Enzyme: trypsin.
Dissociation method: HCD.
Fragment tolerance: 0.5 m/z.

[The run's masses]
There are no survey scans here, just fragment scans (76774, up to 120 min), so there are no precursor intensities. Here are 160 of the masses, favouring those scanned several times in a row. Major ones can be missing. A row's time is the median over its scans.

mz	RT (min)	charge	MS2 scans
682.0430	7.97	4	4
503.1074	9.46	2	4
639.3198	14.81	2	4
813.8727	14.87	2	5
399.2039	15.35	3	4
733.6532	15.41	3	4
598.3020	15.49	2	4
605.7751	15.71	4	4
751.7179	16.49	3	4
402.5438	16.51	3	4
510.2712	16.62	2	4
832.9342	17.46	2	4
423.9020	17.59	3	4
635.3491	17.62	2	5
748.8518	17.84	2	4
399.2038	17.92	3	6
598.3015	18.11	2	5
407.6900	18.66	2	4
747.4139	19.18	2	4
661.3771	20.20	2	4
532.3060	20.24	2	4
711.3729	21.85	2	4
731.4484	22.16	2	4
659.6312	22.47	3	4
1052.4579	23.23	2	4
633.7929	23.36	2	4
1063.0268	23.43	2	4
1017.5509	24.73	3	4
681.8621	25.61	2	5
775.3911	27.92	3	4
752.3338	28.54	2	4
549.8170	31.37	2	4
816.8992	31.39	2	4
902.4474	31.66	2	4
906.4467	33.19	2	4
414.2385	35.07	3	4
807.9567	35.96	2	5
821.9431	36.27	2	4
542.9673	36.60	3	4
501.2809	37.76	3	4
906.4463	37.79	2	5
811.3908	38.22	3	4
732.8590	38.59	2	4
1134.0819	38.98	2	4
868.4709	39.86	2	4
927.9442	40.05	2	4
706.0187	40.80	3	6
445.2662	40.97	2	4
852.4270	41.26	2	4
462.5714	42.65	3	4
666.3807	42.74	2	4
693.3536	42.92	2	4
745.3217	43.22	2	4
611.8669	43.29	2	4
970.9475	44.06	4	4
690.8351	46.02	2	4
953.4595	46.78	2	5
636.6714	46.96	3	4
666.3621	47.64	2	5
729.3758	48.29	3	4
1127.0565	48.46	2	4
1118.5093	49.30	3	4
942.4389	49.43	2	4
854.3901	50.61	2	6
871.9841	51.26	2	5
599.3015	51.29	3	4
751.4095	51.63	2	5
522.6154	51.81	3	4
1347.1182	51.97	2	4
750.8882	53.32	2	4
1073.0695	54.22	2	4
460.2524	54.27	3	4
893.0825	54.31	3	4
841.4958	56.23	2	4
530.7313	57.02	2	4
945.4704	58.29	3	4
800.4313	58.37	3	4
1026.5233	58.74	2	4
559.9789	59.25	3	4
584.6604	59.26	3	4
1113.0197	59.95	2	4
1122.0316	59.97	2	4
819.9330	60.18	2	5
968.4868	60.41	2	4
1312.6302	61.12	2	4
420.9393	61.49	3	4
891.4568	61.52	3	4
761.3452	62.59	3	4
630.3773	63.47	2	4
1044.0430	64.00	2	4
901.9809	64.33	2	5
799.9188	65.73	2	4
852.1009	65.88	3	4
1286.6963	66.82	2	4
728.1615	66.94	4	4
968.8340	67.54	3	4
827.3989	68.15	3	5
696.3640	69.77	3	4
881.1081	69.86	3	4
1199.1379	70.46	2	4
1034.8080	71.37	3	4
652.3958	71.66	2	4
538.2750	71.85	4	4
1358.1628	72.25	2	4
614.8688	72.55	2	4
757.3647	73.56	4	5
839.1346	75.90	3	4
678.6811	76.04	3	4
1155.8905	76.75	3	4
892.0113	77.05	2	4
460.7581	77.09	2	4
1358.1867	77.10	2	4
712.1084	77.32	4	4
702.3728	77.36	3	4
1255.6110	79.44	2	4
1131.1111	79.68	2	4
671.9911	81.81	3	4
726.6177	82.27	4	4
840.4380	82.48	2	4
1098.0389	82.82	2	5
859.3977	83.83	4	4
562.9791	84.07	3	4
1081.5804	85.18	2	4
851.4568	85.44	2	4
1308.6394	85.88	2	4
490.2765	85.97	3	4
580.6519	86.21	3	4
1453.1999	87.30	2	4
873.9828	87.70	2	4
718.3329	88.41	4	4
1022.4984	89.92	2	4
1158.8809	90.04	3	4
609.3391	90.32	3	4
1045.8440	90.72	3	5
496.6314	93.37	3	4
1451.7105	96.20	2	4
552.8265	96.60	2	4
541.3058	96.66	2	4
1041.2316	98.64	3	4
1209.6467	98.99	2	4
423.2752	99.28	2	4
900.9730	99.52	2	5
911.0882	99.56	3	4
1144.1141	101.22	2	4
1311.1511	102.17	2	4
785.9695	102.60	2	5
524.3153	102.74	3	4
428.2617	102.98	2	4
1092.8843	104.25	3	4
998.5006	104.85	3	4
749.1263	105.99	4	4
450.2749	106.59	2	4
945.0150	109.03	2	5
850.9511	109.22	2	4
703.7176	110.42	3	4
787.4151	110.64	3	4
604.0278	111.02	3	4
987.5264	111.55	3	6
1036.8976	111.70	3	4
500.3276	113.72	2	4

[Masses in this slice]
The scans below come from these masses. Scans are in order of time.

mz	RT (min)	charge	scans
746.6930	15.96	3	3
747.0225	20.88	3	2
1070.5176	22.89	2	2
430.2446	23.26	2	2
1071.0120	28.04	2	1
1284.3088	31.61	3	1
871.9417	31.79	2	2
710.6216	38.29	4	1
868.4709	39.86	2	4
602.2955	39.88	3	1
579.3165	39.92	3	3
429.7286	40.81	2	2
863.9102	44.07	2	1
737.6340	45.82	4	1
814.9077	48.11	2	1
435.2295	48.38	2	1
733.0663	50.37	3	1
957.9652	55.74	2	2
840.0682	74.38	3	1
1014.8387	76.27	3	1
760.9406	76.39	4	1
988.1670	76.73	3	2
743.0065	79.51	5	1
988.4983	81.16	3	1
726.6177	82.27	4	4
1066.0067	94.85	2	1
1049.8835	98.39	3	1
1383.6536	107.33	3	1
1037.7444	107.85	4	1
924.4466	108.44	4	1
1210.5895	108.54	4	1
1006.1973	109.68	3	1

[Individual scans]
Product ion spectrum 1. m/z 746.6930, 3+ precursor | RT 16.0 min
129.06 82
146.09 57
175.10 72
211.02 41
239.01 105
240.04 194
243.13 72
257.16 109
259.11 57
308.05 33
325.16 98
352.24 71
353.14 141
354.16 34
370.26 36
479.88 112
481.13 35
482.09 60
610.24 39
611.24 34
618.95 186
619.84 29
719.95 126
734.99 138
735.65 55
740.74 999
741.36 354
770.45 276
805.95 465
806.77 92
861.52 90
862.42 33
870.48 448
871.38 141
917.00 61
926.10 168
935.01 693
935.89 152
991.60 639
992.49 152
Annotated peaks:
y1: 175.10
y7++: 479.88
y9++: 618.95
y11++: 719.95
y12++: 770.45
y13++: 805.95
y14++: 870.48
y15++: 935.01
y16++: 991.60
b2: 257.16
b2++: 129.06
b3: 370.26
y14-H2O++: 861.52
y15-H2O++: 926.10
b2-H2O: 239.01
b2-NH3: 240.04
b3-H2O: 352.24
b3-NH3: 353.14
b4-H2O: 481.13
b4-NH3: 482.09
precursor-H2O+++: 740.74
b3-NH3 isotope: 354.16
Match: QQIEEATSDYDREKLQER - near certain, 99%

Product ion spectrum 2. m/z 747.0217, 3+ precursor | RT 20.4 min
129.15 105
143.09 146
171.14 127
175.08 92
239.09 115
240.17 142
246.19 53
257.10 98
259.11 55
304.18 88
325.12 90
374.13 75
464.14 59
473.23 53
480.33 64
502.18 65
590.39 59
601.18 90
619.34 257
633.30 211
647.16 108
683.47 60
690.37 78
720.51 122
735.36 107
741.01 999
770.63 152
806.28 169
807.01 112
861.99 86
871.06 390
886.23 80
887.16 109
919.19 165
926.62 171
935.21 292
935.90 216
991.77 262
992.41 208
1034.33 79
Against scan 1, the neutral mass is about 0.99 Da heavier. The peaks in common include that scan's b2, b2++, y1, y7++, y9++, y13++, y15++ and y16++.
Annotated peaks:
y1: 175.08
y2: 304.18
y7++: 480.33
y9++: 619.34
y11++: 720.51
y13++: 806.28
y14++: 871.06
y15++: 935.21
y16++: 991.77
b2: 257.10
b2++: 129.15
b8: 887.16
b9++: 502.18
y14-H2O++: 861.99
y15-H2O++: 926.62
b2-H2O: 239.09
b2-NH3: 240.17
precursor-H2O+++: 741.01
Match: QQIEEATSDYDREKLQ(deam)ER - very likely, 85%

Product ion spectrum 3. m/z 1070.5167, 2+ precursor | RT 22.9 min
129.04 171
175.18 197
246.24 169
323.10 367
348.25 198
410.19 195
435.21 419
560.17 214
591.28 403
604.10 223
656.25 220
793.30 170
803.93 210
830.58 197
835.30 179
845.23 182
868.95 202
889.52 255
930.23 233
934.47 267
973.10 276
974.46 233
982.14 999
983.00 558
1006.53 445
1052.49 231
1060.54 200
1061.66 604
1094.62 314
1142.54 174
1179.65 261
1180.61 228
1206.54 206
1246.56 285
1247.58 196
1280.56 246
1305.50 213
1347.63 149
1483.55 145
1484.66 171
Annotated peaks:
y4: 348.25
y5: 435.21
y7: 591.28
y9: 835.30
y10: 934.47
y13: 1347.63
y14: 1484.66
y16++: 868.95
b6: 656.25
b7: 793.30
b8: 930.23
b10: 1206.54
b11: 1305.50
b14++: 803.93
y1-H2O: 129.04
precursor-H2O++: 1061.66
Match: STTNHDHHIYVLMGVSGSGK - near certain, 99%

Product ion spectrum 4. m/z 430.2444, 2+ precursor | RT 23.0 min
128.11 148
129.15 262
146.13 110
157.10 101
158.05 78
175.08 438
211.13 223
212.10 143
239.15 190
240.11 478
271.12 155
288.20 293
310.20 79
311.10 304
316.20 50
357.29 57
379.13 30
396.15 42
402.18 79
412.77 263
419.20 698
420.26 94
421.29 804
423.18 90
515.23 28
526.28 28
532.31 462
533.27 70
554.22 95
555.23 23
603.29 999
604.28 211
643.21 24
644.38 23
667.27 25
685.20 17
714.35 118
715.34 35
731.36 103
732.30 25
Annotated peaks:
y1: 175.08
y2: 288.20
y3: 419.20
y4: 532.31
y5: 603.29
y6: 731.36
b6: 685.20
y1-H2O: 157.10
y2-NH3: 271.12
y3-NH3: 402.18
y4-NH3: 515.23
y6-NH3: 714.35
b2-H2O: 239.15
b2-NH3: 240.11
b3-H2O: 310.20
b3-NH3: 311.10
b4-H2O: 423.18
b5-H2O: 554.22
b6-H2O: 667.27
precursor-H2O++: 421.29
y3 isotope: 420.26
y4 isotope: 533.27
y5 isotope: 604.28
y6-NH3 isotope: 715.34
y6 isotope: 732.30
Match: QQALMLR - near certain, 99%

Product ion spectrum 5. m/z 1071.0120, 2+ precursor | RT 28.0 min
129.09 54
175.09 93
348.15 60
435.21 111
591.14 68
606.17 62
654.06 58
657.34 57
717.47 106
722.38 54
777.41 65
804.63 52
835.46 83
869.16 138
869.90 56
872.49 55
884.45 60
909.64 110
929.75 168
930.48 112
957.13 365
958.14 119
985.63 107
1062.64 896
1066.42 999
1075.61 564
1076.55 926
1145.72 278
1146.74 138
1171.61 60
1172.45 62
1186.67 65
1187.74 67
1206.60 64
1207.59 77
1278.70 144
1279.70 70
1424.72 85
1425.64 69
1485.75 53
Relative to scan 3, the neutral mass is about 0.99 Da heavier. Recurring here: scan 3's y4, y5, y7, y9 and y16++.
Annotated peaks:
y4: 348.15
y5: 435.21
y7: 591.14
y8: 722.38
y9: 835.46
y12++: 606.17
y16++: 869.16
b6: 657.34
b10: 1207.59
b11++: 654.06
b14++: 804.63
y1-H2O: 129.09
b7-NH3: 777.41
a11: 1278.70
Match: STTN(deam)HDHHIYVLMGVSGSGK - likely, 65%; STTNHDHHIYVLMGVSGSGK selected as M+1 - long shot, 15%
The 1 Da shift has two readings: isotope or deamidation.

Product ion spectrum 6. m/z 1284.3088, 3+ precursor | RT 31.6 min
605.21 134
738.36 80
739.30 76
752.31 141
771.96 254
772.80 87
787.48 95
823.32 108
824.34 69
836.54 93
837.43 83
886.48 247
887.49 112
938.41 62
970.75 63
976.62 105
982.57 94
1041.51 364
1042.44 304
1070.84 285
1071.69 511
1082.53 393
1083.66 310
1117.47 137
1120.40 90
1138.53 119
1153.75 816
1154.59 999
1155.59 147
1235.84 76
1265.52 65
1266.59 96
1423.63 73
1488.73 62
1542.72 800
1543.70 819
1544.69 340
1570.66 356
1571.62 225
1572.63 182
Annotated peaks: no ion series assigned
Match: none found

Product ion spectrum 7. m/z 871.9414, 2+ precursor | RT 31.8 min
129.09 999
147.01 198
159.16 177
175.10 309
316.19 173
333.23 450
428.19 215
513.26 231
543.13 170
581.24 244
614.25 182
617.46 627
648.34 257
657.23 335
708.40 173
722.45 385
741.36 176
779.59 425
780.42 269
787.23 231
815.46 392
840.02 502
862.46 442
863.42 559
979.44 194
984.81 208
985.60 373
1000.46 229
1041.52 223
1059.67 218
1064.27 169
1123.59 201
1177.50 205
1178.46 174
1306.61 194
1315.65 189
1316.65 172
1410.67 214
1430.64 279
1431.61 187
Annotated peaks:
y1: 147.01
y2: 333.23
y4: 581.24
y7: 1000.46
y10: 1315.65
y11: 1430.64
y12++: 779.59
y13++: 815.46
b4: 428.19
b5: 543.13
b6: 614.25
b12: 1410.67
y1-H2O: 129.09
y2-NH3: 316.19
precursor-H2O++: 862.46
immonium W: 159.16
y10 isotope: 1316.65
y11 isotope: 1431.61
Match: LAKDDAEKYQTFWK - near certain, 99%

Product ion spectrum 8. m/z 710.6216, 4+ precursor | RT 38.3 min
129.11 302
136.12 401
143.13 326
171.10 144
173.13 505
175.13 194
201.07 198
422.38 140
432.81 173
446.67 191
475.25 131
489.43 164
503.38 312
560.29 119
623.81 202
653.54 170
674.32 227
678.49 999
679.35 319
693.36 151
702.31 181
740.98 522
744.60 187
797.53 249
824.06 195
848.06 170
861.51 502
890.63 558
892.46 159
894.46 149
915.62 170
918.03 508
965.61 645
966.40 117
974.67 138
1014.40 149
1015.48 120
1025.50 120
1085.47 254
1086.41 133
Annotated peaks:
y1: 175.13
y5: 674.32
y12++: 740.98
y13++: 797.53
y14++: 861.51
y15++: 918.03
y16++: 974.67
y22+++: 890.63
b2: 171.10
b8: 892.46
b8++: 446.67
b9++: 503.38
b10++: 560.29
b11++: 623.81
y16-H2O++: 965.61
a2: 143.13
Match: GIDALREHLLQLPEREHASQHSFR - very likely, 90%

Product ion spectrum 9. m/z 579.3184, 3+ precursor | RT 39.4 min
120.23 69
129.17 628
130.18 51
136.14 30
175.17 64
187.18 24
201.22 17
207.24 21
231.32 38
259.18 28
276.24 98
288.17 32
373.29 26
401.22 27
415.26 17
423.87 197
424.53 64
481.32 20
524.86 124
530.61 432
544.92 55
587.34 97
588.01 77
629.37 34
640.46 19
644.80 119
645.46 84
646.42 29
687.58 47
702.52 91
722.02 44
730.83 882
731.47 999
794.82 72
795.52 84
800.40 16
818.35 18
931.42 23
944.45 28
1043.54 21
Annotated peaks:
y1: 175.17
y6++: 373.29
y7++: 423.87
y11++: 644.80
y12++: 702.52
y13++: 730.83
b2: 276.24
y5-NH3: 629.37
y9-NH3: 1043.54
y13-H2O++: 722.02
b2-NH3: 259.18
y14+++ or y9++: 530.61
y10++ or b11-H2O++: 587.34
Match: FKGDDIVDTVTLTRR - near certain, 99%

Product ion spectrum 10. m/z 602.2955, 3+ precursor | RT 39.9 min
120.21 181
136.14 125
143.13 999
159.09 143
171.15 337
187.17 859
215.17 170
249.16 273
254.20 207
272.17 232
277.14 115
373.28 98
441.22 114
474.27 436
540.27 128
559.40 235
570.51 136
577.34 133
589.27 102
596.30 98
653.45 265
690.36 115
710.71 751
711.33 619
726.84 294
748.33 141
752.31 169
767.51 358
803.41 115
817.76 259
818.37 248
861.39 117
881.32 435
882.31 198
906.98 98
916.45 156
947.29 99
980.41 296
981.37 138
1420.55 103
Annotated peaks:
y3: 373.28
y3++: 187.17
y4: 474.27
y5: 589.27
y6: 752.31
y7: 881.32
y7++: 441.22
y8: 980.41
y9++: 559.40
y11++: 653.45
y12: 1420.55
y12++: 710.71
y13++: 767.51
y14++: 817.76
b2: 171.15
b3: 272.17
b3-H2O: 254.20
a2: 143.13
precursor-H2O+++: 596.30
immonium Y: 136.14
y7 isotope: 882.31
y8 isotope: 981.37
Match: GITIN(deam)TSHVEYDTPTR - very likely, 90%

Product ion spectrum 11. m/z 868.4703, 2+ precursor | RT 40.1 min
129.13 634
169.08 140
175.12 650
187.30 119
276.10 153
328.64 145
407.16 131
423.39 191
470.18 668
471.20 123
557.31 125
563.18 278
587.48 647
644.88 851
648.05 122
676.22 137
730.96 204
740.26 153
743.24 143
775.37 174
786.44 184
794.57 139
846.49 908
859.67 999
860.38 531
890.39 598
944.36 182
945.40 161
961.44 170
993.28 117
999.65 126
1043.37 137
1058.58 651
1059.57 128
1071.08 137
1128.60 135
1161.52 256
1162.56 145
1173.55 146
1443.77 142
The same neutral mass as scan 9, in a different charge state. Shared peaks include scan 9's b2, y1, y11++ and y13++.
Annotated peaks:
y1: 175.12
y7: 846.49
y8: 961.44
y10++: 587.48
y11++: 644.88
y13++: 730.96
b2: 276.10
b5: 563.18
b6: 676.22
b7: 775.37
b8: 890.39
y13-NH3: 1443.77
b11-H2O or y10: 1173.55
precursor-H2O++: 859.67
precursor-NH3++: 860.38
Match: FKGDDIVDTVTLTRR - near certain, 99%

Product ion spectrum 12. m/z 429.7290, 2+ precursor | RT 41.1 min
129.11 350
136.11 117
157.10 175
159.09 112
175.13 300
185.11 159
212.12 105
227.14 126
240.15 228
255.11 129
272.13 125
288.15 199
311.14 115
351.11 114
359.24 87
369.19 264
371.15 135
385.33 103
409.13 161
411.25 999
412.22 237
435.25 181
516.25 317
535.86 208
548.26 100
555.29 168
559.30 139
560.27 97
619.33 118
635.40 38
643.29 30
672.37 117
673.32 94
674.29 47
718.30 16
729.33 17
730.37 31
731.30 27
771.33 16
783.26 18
Annotated peaks:
y1: 175.13
y2: 288.15
y3: 435.25
y4: 548.26
y5: 619.33
b2: 240.15
b3: 311.14
y1-H2O: 157.10
y6-NH3: 730.37
a2: 212.12
Match: (pyro)-QQALM(ox)LR - near certain, 99%

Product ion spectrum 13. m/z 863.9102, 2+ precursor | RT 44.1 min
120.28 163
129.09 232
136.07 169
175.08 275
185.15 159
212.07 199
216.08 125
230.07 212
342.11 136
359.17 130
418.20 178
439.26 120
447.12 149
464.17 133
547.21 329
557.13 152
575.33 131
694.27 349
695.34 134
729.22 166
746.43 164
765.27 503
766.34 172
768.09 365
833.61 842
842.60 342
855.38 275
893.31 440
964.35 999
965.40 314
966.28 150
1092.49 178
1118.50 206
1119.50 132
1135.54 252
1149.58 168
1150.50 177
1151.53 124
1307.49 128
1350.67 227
Annotated peaks:
y1: 175.08
y3: 418.20
y4: 547.21
y5: 694.27
y6: 765.27
y7: 893.31
y8: 964.35
y9: 1135.54
y11: 1350.67
b2: 230.07
b4: 464.17
y9-NH3: 1118.50
b2-H2O: 212.07
b3-H2O: 359.17
b4-NH3: 447.12
b5-NH3: 575.33
b6-NH3: 746.43
y5 isotope: 695.34
y6 isotope: 766.34
y8 isotope: 965.40
y9-NH3 isotope: 1119.50
Match: QTFSQK(carb)AQAFEQDR - very likely, 90%

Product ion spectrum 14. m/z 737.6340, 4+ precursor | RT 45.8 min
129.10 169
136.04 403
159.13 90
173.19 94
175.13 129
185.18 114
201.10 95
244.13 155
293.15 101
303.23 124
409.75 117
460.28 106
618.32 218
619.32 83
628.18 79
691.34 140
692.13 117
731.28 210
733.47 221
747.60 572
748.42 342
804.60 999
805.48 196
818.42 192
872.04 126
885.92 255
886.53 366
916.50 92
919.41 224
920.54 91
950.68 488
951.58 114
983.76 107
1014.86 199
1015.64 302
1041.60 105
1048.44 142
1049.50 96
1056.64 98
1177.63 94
Annotated peaks:
y1: 175.13
y2: 303.23
y5: 618.32
y7: 818.42
y7++: 409.75
y8++: 460.28
y9: 1048.44
y10: 1177.63
b2: 185.18
b13++: 691.34
b15++: 804.60
b16++: 885.92
b17++: 950.68
b18++: 1014.86
b17-H2O+++: 628.18
b19-H2O++: 1056.64
b14++ or y6: 747.60
y8 or y16++: 919.41
precursor-H2O++++: 733.47
immonium Y: 136.04
y5 isotope: 619.32
y9 isotope: 1049.50
Match: AITEQRRPASEAALLYEETAESVEKR - very likely, 90%

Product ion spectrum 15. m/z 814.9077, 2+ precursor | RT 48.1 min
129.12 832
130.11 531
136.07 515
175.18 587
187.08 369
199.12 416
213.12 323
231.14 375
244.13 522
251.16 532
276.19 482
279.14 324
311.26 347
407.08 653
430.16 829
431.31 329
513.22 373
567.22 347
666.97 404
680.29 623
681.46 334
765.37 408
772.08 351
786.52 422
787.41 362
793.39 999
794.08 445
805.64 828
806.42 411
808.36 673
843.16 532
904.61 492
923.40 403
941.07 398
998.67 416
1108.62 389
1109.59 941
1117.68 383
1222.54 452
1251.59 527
Annotated peaks:
y2: 276.19
y4: 430.16
y5: 567.22
y6: 680.29
y8: 923.40
y10: 1109.59
y11: 1222.54
b2: 279.14
b3: 407.08
y1-H2O: 129.12
a2: 251.16
precursor-H2O++: 805.64
y4 isotope: 431.31
y6 isotope: 681.46
Match: MFQLSVQDIHPGEK - near certain, 99%

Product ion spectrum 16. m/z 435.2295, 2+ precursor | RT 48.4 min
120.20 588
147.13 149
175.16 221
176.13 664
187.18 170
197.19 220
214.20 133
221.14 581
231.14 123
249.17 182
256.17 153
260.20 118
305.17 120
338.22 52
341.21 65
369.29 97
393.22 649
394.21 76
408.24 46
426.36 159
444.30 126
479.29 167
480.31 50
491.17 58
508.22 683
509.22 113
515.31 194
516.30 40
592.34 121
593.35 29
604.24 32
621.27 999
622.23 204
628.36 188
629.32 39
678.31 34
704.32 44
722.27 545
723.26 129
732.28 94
Annotated peaks:
y1: 175.16
y3: 393.22
y4: 508.22
y5: 621.27
y6: 722.27
b2: 249.17
y2-NH3: 305.17
y4-NH3: 491.17
y5-NH3: 604.24
y6-H2O: 704.32
b2-H2O: 231.14
b6-NH3: 678.31
a2: 221.14
precursor-H2O++: 426.36
y3 isotope: 394.21
y4 isotope: 509.22
y5 isotope: 622.23
y6 isotope: 723.26
Match: FTIDAFR - very likely, 90%

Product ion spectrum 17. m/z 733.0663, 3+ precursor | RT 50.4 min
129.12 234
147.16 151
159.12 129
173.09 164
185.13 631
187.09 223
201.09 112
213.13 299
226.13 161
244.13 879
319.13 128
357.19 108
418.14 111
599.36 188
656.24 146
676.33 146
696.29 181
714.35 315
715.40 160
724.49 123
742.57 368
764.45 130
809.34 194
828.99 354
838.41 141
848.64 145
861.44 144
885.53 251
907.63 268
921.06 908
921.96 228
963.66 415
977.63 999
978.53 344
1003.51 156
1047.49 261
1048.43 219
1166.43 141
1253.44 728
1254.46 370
Annotated peaks:
y1: 147.16
y2: 244.13
y3: 357.19
y13++: 742.57
b2: 201.09
b6: 714.35
b13++: 764.45
b14++: 828.99
b15++: 885.53
b16++: 921.06
b17++: 977.63
y1-H2O: 129.12
y2-H2O: 226.13
b6-H2O: 696.29
a2: 173.09
b5 or b10++: 599.36
b6 isotope: 715.40
Match: SILERDVRIN(deam)SNEELALPK - toss-up, 50%; SILERDVRINSN(deam)EELALPK - toss-up, 45%
These differ only in where the modification sits.

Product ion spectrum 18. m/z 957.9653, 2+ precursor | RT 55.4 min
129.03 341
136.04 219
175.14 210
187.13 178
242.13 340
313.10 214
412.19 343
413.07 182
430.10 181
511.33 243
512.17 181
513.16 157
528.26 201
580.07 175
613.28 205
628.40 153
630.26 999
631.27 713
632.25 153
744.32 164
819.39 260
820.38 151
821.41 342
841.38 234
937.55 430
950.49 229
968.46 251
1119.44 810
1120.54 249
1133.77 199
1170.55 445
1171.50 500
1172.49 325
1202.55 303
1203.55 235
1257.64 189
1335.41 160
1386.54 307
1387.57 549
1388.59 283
Annotated peaks:
y6: 630.26
y11: 1170.55
y13: 1386.54
b4: 430.10
y6-NH3: 613.28
y10-H2O++: 528.26
b4-H2O: 412.19
b5-H2O: 511.33
a2: 187.13
a12: 1257.64
Match: DVNTVSEPDSQIPPGFRG - very likely, 90%

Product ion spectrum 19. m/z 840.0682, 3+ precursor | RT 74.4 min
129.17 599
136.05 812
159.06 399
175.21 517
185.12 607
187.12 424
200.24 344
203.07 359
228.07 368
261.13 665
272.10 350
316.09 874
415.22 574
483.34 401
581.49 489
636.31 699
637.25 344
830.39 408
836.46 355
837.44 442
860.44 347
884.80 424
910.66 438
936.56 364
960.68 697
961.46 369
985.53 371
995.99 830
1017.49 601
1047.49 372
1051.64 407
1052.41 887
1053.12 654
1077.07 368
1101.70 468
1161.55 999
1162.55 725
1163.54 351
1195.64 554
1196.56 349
Annotated peaks:
y2: 261.13
y14++: 860.44
y16++: 960.68
y17++: 995.99
y18++: 1052.41
b2: 203.07
b3: 316.09
b4: 415.22
y1-H2O: 129.17
immonium Y: 136.05
Match: SDIVIAVTYN(deam)RDGSYDMQIDNK - toss-up, 50%; SDIVIAVTYNRDGSYDMQ(deam)IDNK - long shot, 25%
These differ only in where the modification sits.

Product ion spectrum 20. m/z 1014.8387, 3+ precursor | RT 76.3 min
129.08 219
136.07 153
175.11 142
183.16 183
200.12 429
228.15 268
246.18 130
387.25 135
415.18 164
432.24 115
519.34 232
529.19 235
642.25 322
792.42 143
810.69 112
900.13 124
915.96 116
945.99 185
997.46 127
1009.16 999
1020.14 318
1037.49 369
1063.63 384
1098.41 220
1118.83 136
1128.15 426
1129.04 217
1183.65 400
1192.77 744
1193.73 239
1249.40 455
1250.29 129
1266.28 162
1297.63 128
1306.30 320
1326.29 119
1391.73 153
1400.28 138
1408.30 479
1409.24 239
Annotated peaks:
y2: 246.18
y5: 519.34
y9: 1037.49
y18++: 1020.14
y19++: 1063.63
y20++: 1128.15
y21++: 1192.77
y22++: 1249.40
y25++: 1408.30
b2: 228.15
b17++: 945.99
y1-H2O: 129.08
y21-H2O++: 1183.65
b5-NH3: 529.19
b6-NH3: 642.25
a2: 200.12
b4-NH3 or y4-NH3: 415.18
y4 or b4: 432.24
y23++ or b23++: 1306.30
precursor-H2O+++: 1009.16
Match: QVGFNLEESGELVNLFNDPQRHSADVK - near certain, 99%

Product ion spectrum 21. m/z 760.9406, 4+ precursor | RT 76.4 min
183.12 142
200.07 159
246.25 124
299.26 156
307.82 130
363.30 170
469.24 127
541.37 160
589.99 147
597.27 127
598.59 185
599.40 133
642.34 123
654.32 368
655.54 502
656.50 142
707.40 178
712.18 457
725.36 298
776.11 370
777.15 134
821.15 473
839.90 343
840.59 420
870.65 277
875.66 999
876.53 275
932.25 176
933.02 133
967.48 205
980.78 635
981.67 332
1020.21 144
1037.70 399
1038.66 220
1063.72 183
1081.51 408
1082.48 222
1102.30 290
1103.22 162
Annotated peaks: no ion series assigned
Match: not identified

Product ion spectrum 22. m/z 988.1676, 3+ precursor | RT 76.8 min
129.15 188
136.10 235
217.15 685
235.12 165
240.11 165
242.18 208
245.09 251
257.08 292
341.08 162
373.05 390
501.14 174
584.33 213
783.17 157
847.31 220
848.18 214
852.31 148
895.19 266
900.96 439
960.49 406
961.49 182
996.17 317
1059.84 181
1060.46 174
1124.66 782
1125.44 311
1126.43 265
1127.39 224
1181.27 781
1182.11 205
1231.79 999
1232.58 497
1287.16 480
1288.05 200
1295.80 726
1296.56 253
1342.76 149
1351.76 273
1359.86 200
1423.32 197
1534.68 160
Annotated peaks:
y13++: 783.17
y14++: 847.31
y16++: 960.49
y17++: 996.17
y18++: 1059.84
y19++: 1124.66
y20++: 1181.27
y21++: 1231.79
y22++: 1295.80
y23++: 1359.86
b2: 245.09
b3: 373.05
b4: 501.14
b22+++: 852.31
y15-H2O++: 895.19
b5-H2O: 584.33
a2: 217.15
Match: MLQQTIEQALLEQGRITEKTNQNFE - very likely, 90%

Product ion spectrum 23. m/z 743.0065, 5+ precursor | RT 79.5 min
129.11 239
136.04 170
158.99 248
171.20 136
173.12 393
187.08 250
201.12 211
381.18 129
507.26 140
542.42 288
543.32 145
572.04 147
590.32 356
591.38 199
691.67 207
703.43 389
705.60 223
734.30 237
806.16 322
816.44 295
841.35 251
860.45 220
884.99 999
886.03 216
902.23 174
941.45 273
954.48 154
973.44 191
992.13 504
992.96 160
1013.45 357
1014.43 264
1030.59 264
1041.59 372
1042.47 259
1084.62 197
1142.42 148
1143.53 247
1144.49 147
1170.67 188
Annotated peaks:
y14++: 806.16
y15++: 841.35
y16++: 884.99
y17++: 941.45
y18++: 992.13
y19++: 1041.59
b2: 201.12
b7: 860.45
b8: 973.44
b9: 1030.59
b10: 1143.53
y1-H2O: 129.11
a2: 173.12
b10 isotope: 1144.49
Match: SLFK(me3)LQTLGLTQGTVVTISAEGEDEQKAVEHLVK - long shot, 35%

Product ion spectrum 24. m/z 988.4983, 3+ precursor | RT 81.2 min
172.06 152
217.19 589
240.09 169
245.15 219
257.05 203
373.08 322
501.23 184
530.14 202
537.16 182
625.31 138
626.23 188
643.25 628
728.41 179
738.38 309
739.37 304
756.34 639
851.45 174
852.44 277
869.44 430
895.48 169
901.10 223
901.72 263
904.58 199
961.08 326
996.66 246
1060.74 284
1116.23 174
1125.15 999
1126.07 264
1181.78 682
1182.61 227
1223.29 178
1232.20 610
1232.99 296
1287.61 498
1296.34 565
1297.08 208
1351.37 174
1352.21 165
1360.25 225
Annotated peaks:
y4: 537.16
y15++: 904.58
y16++: 961.08
y17++: 996.66
y18++: 1060.74
y19++: 1125.15
y20++: 1181.78
y21++: 1232.20
y22++: 1296.34
y23++: 1360.25
b2: 245.15
b3: 373.08
b4: 501.23
y15-H2O++: 895.48
y19-H2O++: 1116.23
y21-H2O++: 1223.29
y23-H2O++: 1351.37
a2: 217.19
Match: MLQQTIEQALLEQGRITEKTN(deam)QNFE - toss-up, 50%; MLQQTIEQALLEQ(deam)GRITEKTNQNFE - long shot, 20%; MLQQTIEQALLEQGRITEKTNQN(deam)FE - long shot, 10%; MLQQTIEQALLEQGRITEKTNQ(deam)NFE - long shot, 5%
These differ only in where the modification sits.

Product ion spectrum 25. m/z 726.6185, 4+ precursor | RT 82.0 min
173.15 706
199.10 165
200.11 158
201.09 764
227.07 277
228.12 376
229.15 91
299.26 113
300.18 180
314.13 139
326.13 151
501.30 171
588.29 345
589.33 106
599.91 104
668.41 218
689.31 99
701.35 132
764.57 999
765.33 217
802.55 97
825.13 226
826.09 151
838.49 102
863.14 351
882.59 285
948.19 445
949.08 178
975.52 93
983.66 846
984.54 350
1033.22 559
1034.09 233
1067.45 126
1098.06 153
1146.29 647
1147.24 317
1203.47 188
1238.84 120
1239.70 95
Annotated peaks: no ion series assigned
Match: no confident match

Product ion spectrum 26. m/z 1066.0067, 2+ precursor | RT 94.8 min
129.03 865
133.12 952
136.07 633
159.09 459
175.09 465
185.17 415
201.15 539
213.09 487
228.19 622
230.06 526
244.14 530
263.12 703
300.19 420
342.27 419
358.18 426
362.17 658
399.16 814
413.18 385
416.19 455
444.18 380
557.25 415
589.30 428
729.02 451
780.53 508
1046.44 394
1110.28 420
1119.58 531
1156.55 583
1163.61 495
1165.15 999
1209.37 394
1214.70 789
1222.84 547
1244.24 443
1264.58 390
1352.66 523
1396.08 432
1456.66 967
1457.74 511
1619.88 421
Annotated peaks:
y1: 133.12
y11: 1264.58
b5: 444.18
b12: 1352.66
y2-H2O: 244.14
b6-H2O: 589.30
immonium Y: 136.07
Match: SGEGLYFIDKELSTLDTQ(deam)N - long shot, 35%; SGEGLYFIDKELSTLDTQN(deam) - long shot, 5%
These differ only in where the modification sits.

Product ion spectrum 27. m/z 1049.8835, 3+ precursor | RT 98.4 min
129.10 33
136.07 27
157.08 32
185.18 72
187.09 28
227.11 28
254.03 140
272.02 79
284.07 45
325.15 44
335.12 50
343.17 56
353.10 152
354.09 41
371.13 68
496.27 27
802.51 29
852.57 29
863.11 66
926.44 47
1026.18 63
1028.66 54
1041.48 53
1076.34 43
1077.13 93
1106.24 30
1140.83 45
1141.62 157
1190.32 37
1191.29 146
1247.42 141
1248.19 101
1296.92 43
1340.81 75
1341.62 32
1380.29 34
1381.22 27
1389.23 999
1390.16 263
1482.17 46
Annotated peaks:
y14++: 802.51
y19++: 1077.13
y21++: 1191.29
y22++: 1247.42
y24++: 1340.81
y25++: 1389.23
y27++: 1482.17
b2: 185.18
b3: 272.02
b4: 371.13
y25-H2O++: 1380.29
b3-H2O: 254.03
b4-H2O: 353.10
a4: 343.17
y20++ or b21-H2O++: 1141.62
b4-H2O isotope: 354.09
Match: SPSVPSVLVETSFITN(deam)PEEERLLGTAAFR - toss-up, 40%

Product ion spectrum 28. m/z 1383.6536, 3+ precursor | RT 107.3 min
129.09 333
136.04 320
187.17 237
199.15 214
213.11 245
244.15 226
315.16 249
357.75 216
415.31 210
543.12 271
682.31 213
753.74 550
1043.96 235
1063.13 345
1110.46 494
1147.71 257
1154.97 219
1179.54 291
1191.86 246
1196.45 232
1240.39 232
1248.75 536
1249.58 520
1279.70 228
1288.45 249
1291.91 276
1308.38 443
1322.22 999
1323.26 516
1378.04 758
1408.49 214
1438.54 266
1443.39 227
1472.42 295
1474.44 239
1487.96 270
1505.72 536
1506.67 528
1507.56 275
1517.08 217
Annotated peaks:
y2: 244.15
y14: 1408.49
y15: 1505.72
y15++: 753.74
y23++: 1288.45
y26++: 1474.44
b2: 187.17
b3: 315.16
b19++: 1110.46
b20++: 1191.86
b21++: 1248.75
b22++: 1322.22
b27+++: 1063.13
y1-H2O: 129.09
y21-H2O++: 1154.97
immonium Y: 136.04
y15 isotope: 1506.67
Match: DAQVLDELMGERTDTFLFHYNFPPYSVGETGMVGSPK selected as M+1 - very likely, 90%

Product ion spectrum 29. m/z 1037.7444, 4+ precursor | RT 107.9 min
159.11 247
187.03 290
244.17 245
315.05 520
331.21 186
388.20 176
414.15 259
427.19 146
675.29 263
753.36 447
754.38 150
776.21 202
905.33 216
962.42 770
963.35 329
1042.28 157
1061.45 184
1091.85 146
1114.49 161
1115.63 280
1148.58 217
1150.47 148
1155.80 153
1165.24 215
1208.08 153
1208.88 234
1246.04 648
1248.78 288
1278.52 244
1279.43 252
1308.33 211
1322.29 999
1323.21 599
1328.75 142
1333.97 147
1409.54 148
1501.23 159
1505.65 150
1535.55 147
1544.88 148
Annotated peaks:
y2: 244.17
y3: 331.21
y4: 388.20
y7: 675.29
y8: 776.21
y9: 905.33
y10: 962.42
y11: 1061.45
y12: 1148.58
y15: 1505.65
y32+++: 1208.08
y33+++: 1246.04
b2: 187.03
b3: 315.05
b4: 414.15
b21++: 1248.78
b22++: 1322.29
a2: 159.11
y15++ or b7-H2O: 753.36
y10 isotope: 963.35
Match: DAQVLDELMGERTDTFLFHYNFPPYSVGETGMVGSPK - very likely, 90%

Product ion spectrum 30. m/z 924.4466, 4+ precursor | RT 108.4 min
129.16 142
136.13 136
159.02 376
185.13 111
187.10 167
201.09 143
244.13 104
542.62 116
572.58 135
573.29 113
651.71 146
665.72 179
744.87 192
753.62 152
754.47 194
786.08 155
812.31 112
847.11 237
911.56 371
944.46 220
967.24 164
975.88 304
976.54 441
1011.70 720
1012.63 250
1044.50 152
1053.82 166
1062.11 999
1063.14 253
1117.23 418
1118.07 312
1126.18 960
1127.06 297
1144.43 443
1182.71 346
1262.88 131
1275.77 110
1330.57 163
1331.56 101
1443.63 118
Annotated peaks: no ion series assigned
Match: unknown

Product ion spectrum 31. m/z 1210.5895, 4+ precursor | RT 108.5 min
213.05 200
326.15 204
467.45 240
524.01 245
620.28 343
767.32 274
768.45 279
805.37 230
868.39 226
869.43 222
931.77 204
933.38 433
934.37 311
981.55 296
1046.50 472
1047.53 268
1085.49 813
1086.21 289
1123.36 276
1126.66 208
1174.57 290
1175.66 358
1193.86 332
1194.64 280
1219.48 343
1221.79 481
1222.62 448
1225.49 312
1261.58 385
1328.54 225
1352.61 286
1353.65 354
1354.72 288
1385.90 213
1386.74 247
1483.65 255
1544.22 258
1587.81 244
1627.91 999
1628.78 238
Annotated peaks:
y19++: 1221.79
y26+++: 1085.49
y29+++: 1193.86
b5: 620.28
b7: 805.37
b8: 933.38
b8++: 467.45
b9: 1046.50
b9++: 524.01
b10: 1174.57
b11: 1261.58
y21++ or b33-H2O+++: 1328.54
y22++ or b24++: 1385.90
b8 isotope: 934.37
b9 isotope: 1047.53
Match: HLQQLGQQIQSPDLPAWEDNVGEWIEEMKEEWRHDVEVLK - very likely, 90%

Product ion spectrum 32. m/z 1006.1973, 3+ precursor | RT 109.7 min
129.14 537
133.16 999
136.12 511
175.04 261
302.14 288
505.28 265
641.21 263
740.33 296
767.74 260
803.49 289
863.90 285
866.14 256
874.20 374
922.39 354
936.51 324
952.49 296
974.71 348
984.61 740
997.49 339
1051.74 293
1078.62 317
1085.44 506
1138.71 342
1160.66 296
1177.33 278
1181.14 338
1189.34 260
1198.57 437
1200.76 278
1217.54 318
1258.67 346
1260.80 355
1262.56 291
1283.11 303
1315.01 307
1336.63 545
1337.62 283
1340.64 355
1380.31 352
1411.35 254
Annotated peaks:
y5: 505.28
y9: 922.39
y10: 1085.44
y11: 1198.57
y13: 1340.64
y23++: 1138.71
b6: 641.21
b7: 740.33
b15++: 767.74
b18++: 874.20
y1-H2O: 129.14
immonium Y: 136.12
Match: AVELDLVPGRSPISVAAAAIYMASQASAEK selected as M+1 - long shot, 20%; AVELDLVPGR(cit)SPISVAAAAIYMASQASAEK - long shot, 15%
The 1 Da shift has two readings: isotope or deamidation.

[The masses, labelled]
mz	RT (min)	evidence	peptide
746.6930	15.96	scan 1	QQIEEATSDYDREKLQER
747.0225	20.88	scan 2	QQIEEATSDYDREKLQ(deam)ER
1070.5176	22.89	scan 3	STTNHDHHIYVLMGVSGSGK
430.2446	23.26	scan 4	QQALMLR
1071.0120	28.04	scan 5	STTN(deam)HDHHIYVLMGVSGSGK (uncertain)
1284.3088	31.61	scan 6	no label
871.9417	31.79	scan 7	LAKDDAEKYQTFWK
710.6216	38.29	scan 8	GIDALREHLLQLPEREHASQHSFR
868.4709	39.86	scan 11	FKGDDIVDTVTLTRR
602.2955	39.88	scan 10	GITIN(deam)TSHVEYDTPTR
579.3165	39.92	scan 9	FKGDDIVDTVTLTRR
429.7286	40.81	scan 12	(pyro)-QQALM(ox)LR
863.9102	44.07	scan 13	QTFSQK(carb)AQAFEQDR
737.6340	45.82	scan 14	AITEQRRPASEAALLYEETAESVEKR
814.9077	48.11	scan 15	MFQLSVQDIHPGEK
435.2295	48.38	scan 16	FTIDAFR
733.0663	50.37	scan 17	SILERDVRIN(deam)SNEELALPK (site uncertain)
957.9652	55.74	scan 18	DVNTVSEPDSQIPPGFRG
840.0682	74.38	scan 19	SDIVIAVTYN(deam)RDGSYDMQIDNK (only a guess)
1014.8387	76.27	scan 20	QVGFNLEESGELVNLFNDPQRHSADVK
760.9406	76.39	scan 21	no label
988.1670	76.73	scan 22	MLQQTIEQALLEQGRITEKTNQNFE
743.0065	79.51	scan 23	SLFK(me3)LQTLGLTQGTVVTISAEGEDEQKAVEHLVK (only a guess)
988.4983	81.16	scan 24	MLQQTIEQALLEQGRITEKTN(deam)QNFE (site uncertain)
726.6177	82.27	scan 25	no label
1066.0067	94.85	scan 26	SGEGLYFIDKELSTLDTQ(deam)N (only a guess)
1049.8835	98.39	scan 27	SPSVPSVLVETSFITN(deam)PEEERLLGTAAFR (only a guess)
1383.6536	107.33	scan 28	DAQVLDELMGERTDTFLFHYNFPPYSVGETGMVGSPK selected as M+1
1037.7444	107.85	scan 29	DAQVLDELMGERTDTFLFHYNFPPYSVGETGMVGSPK
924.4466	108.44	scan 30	no label
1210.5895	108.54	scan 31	HLQQLGQQIQSPDLPAWEDNVGEWIEEMKEEWRHDVEVLK
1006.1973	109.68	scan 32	AVELDLVPGRSPISVAAAAIYMASQASAEK selected as M+1 (only a guess)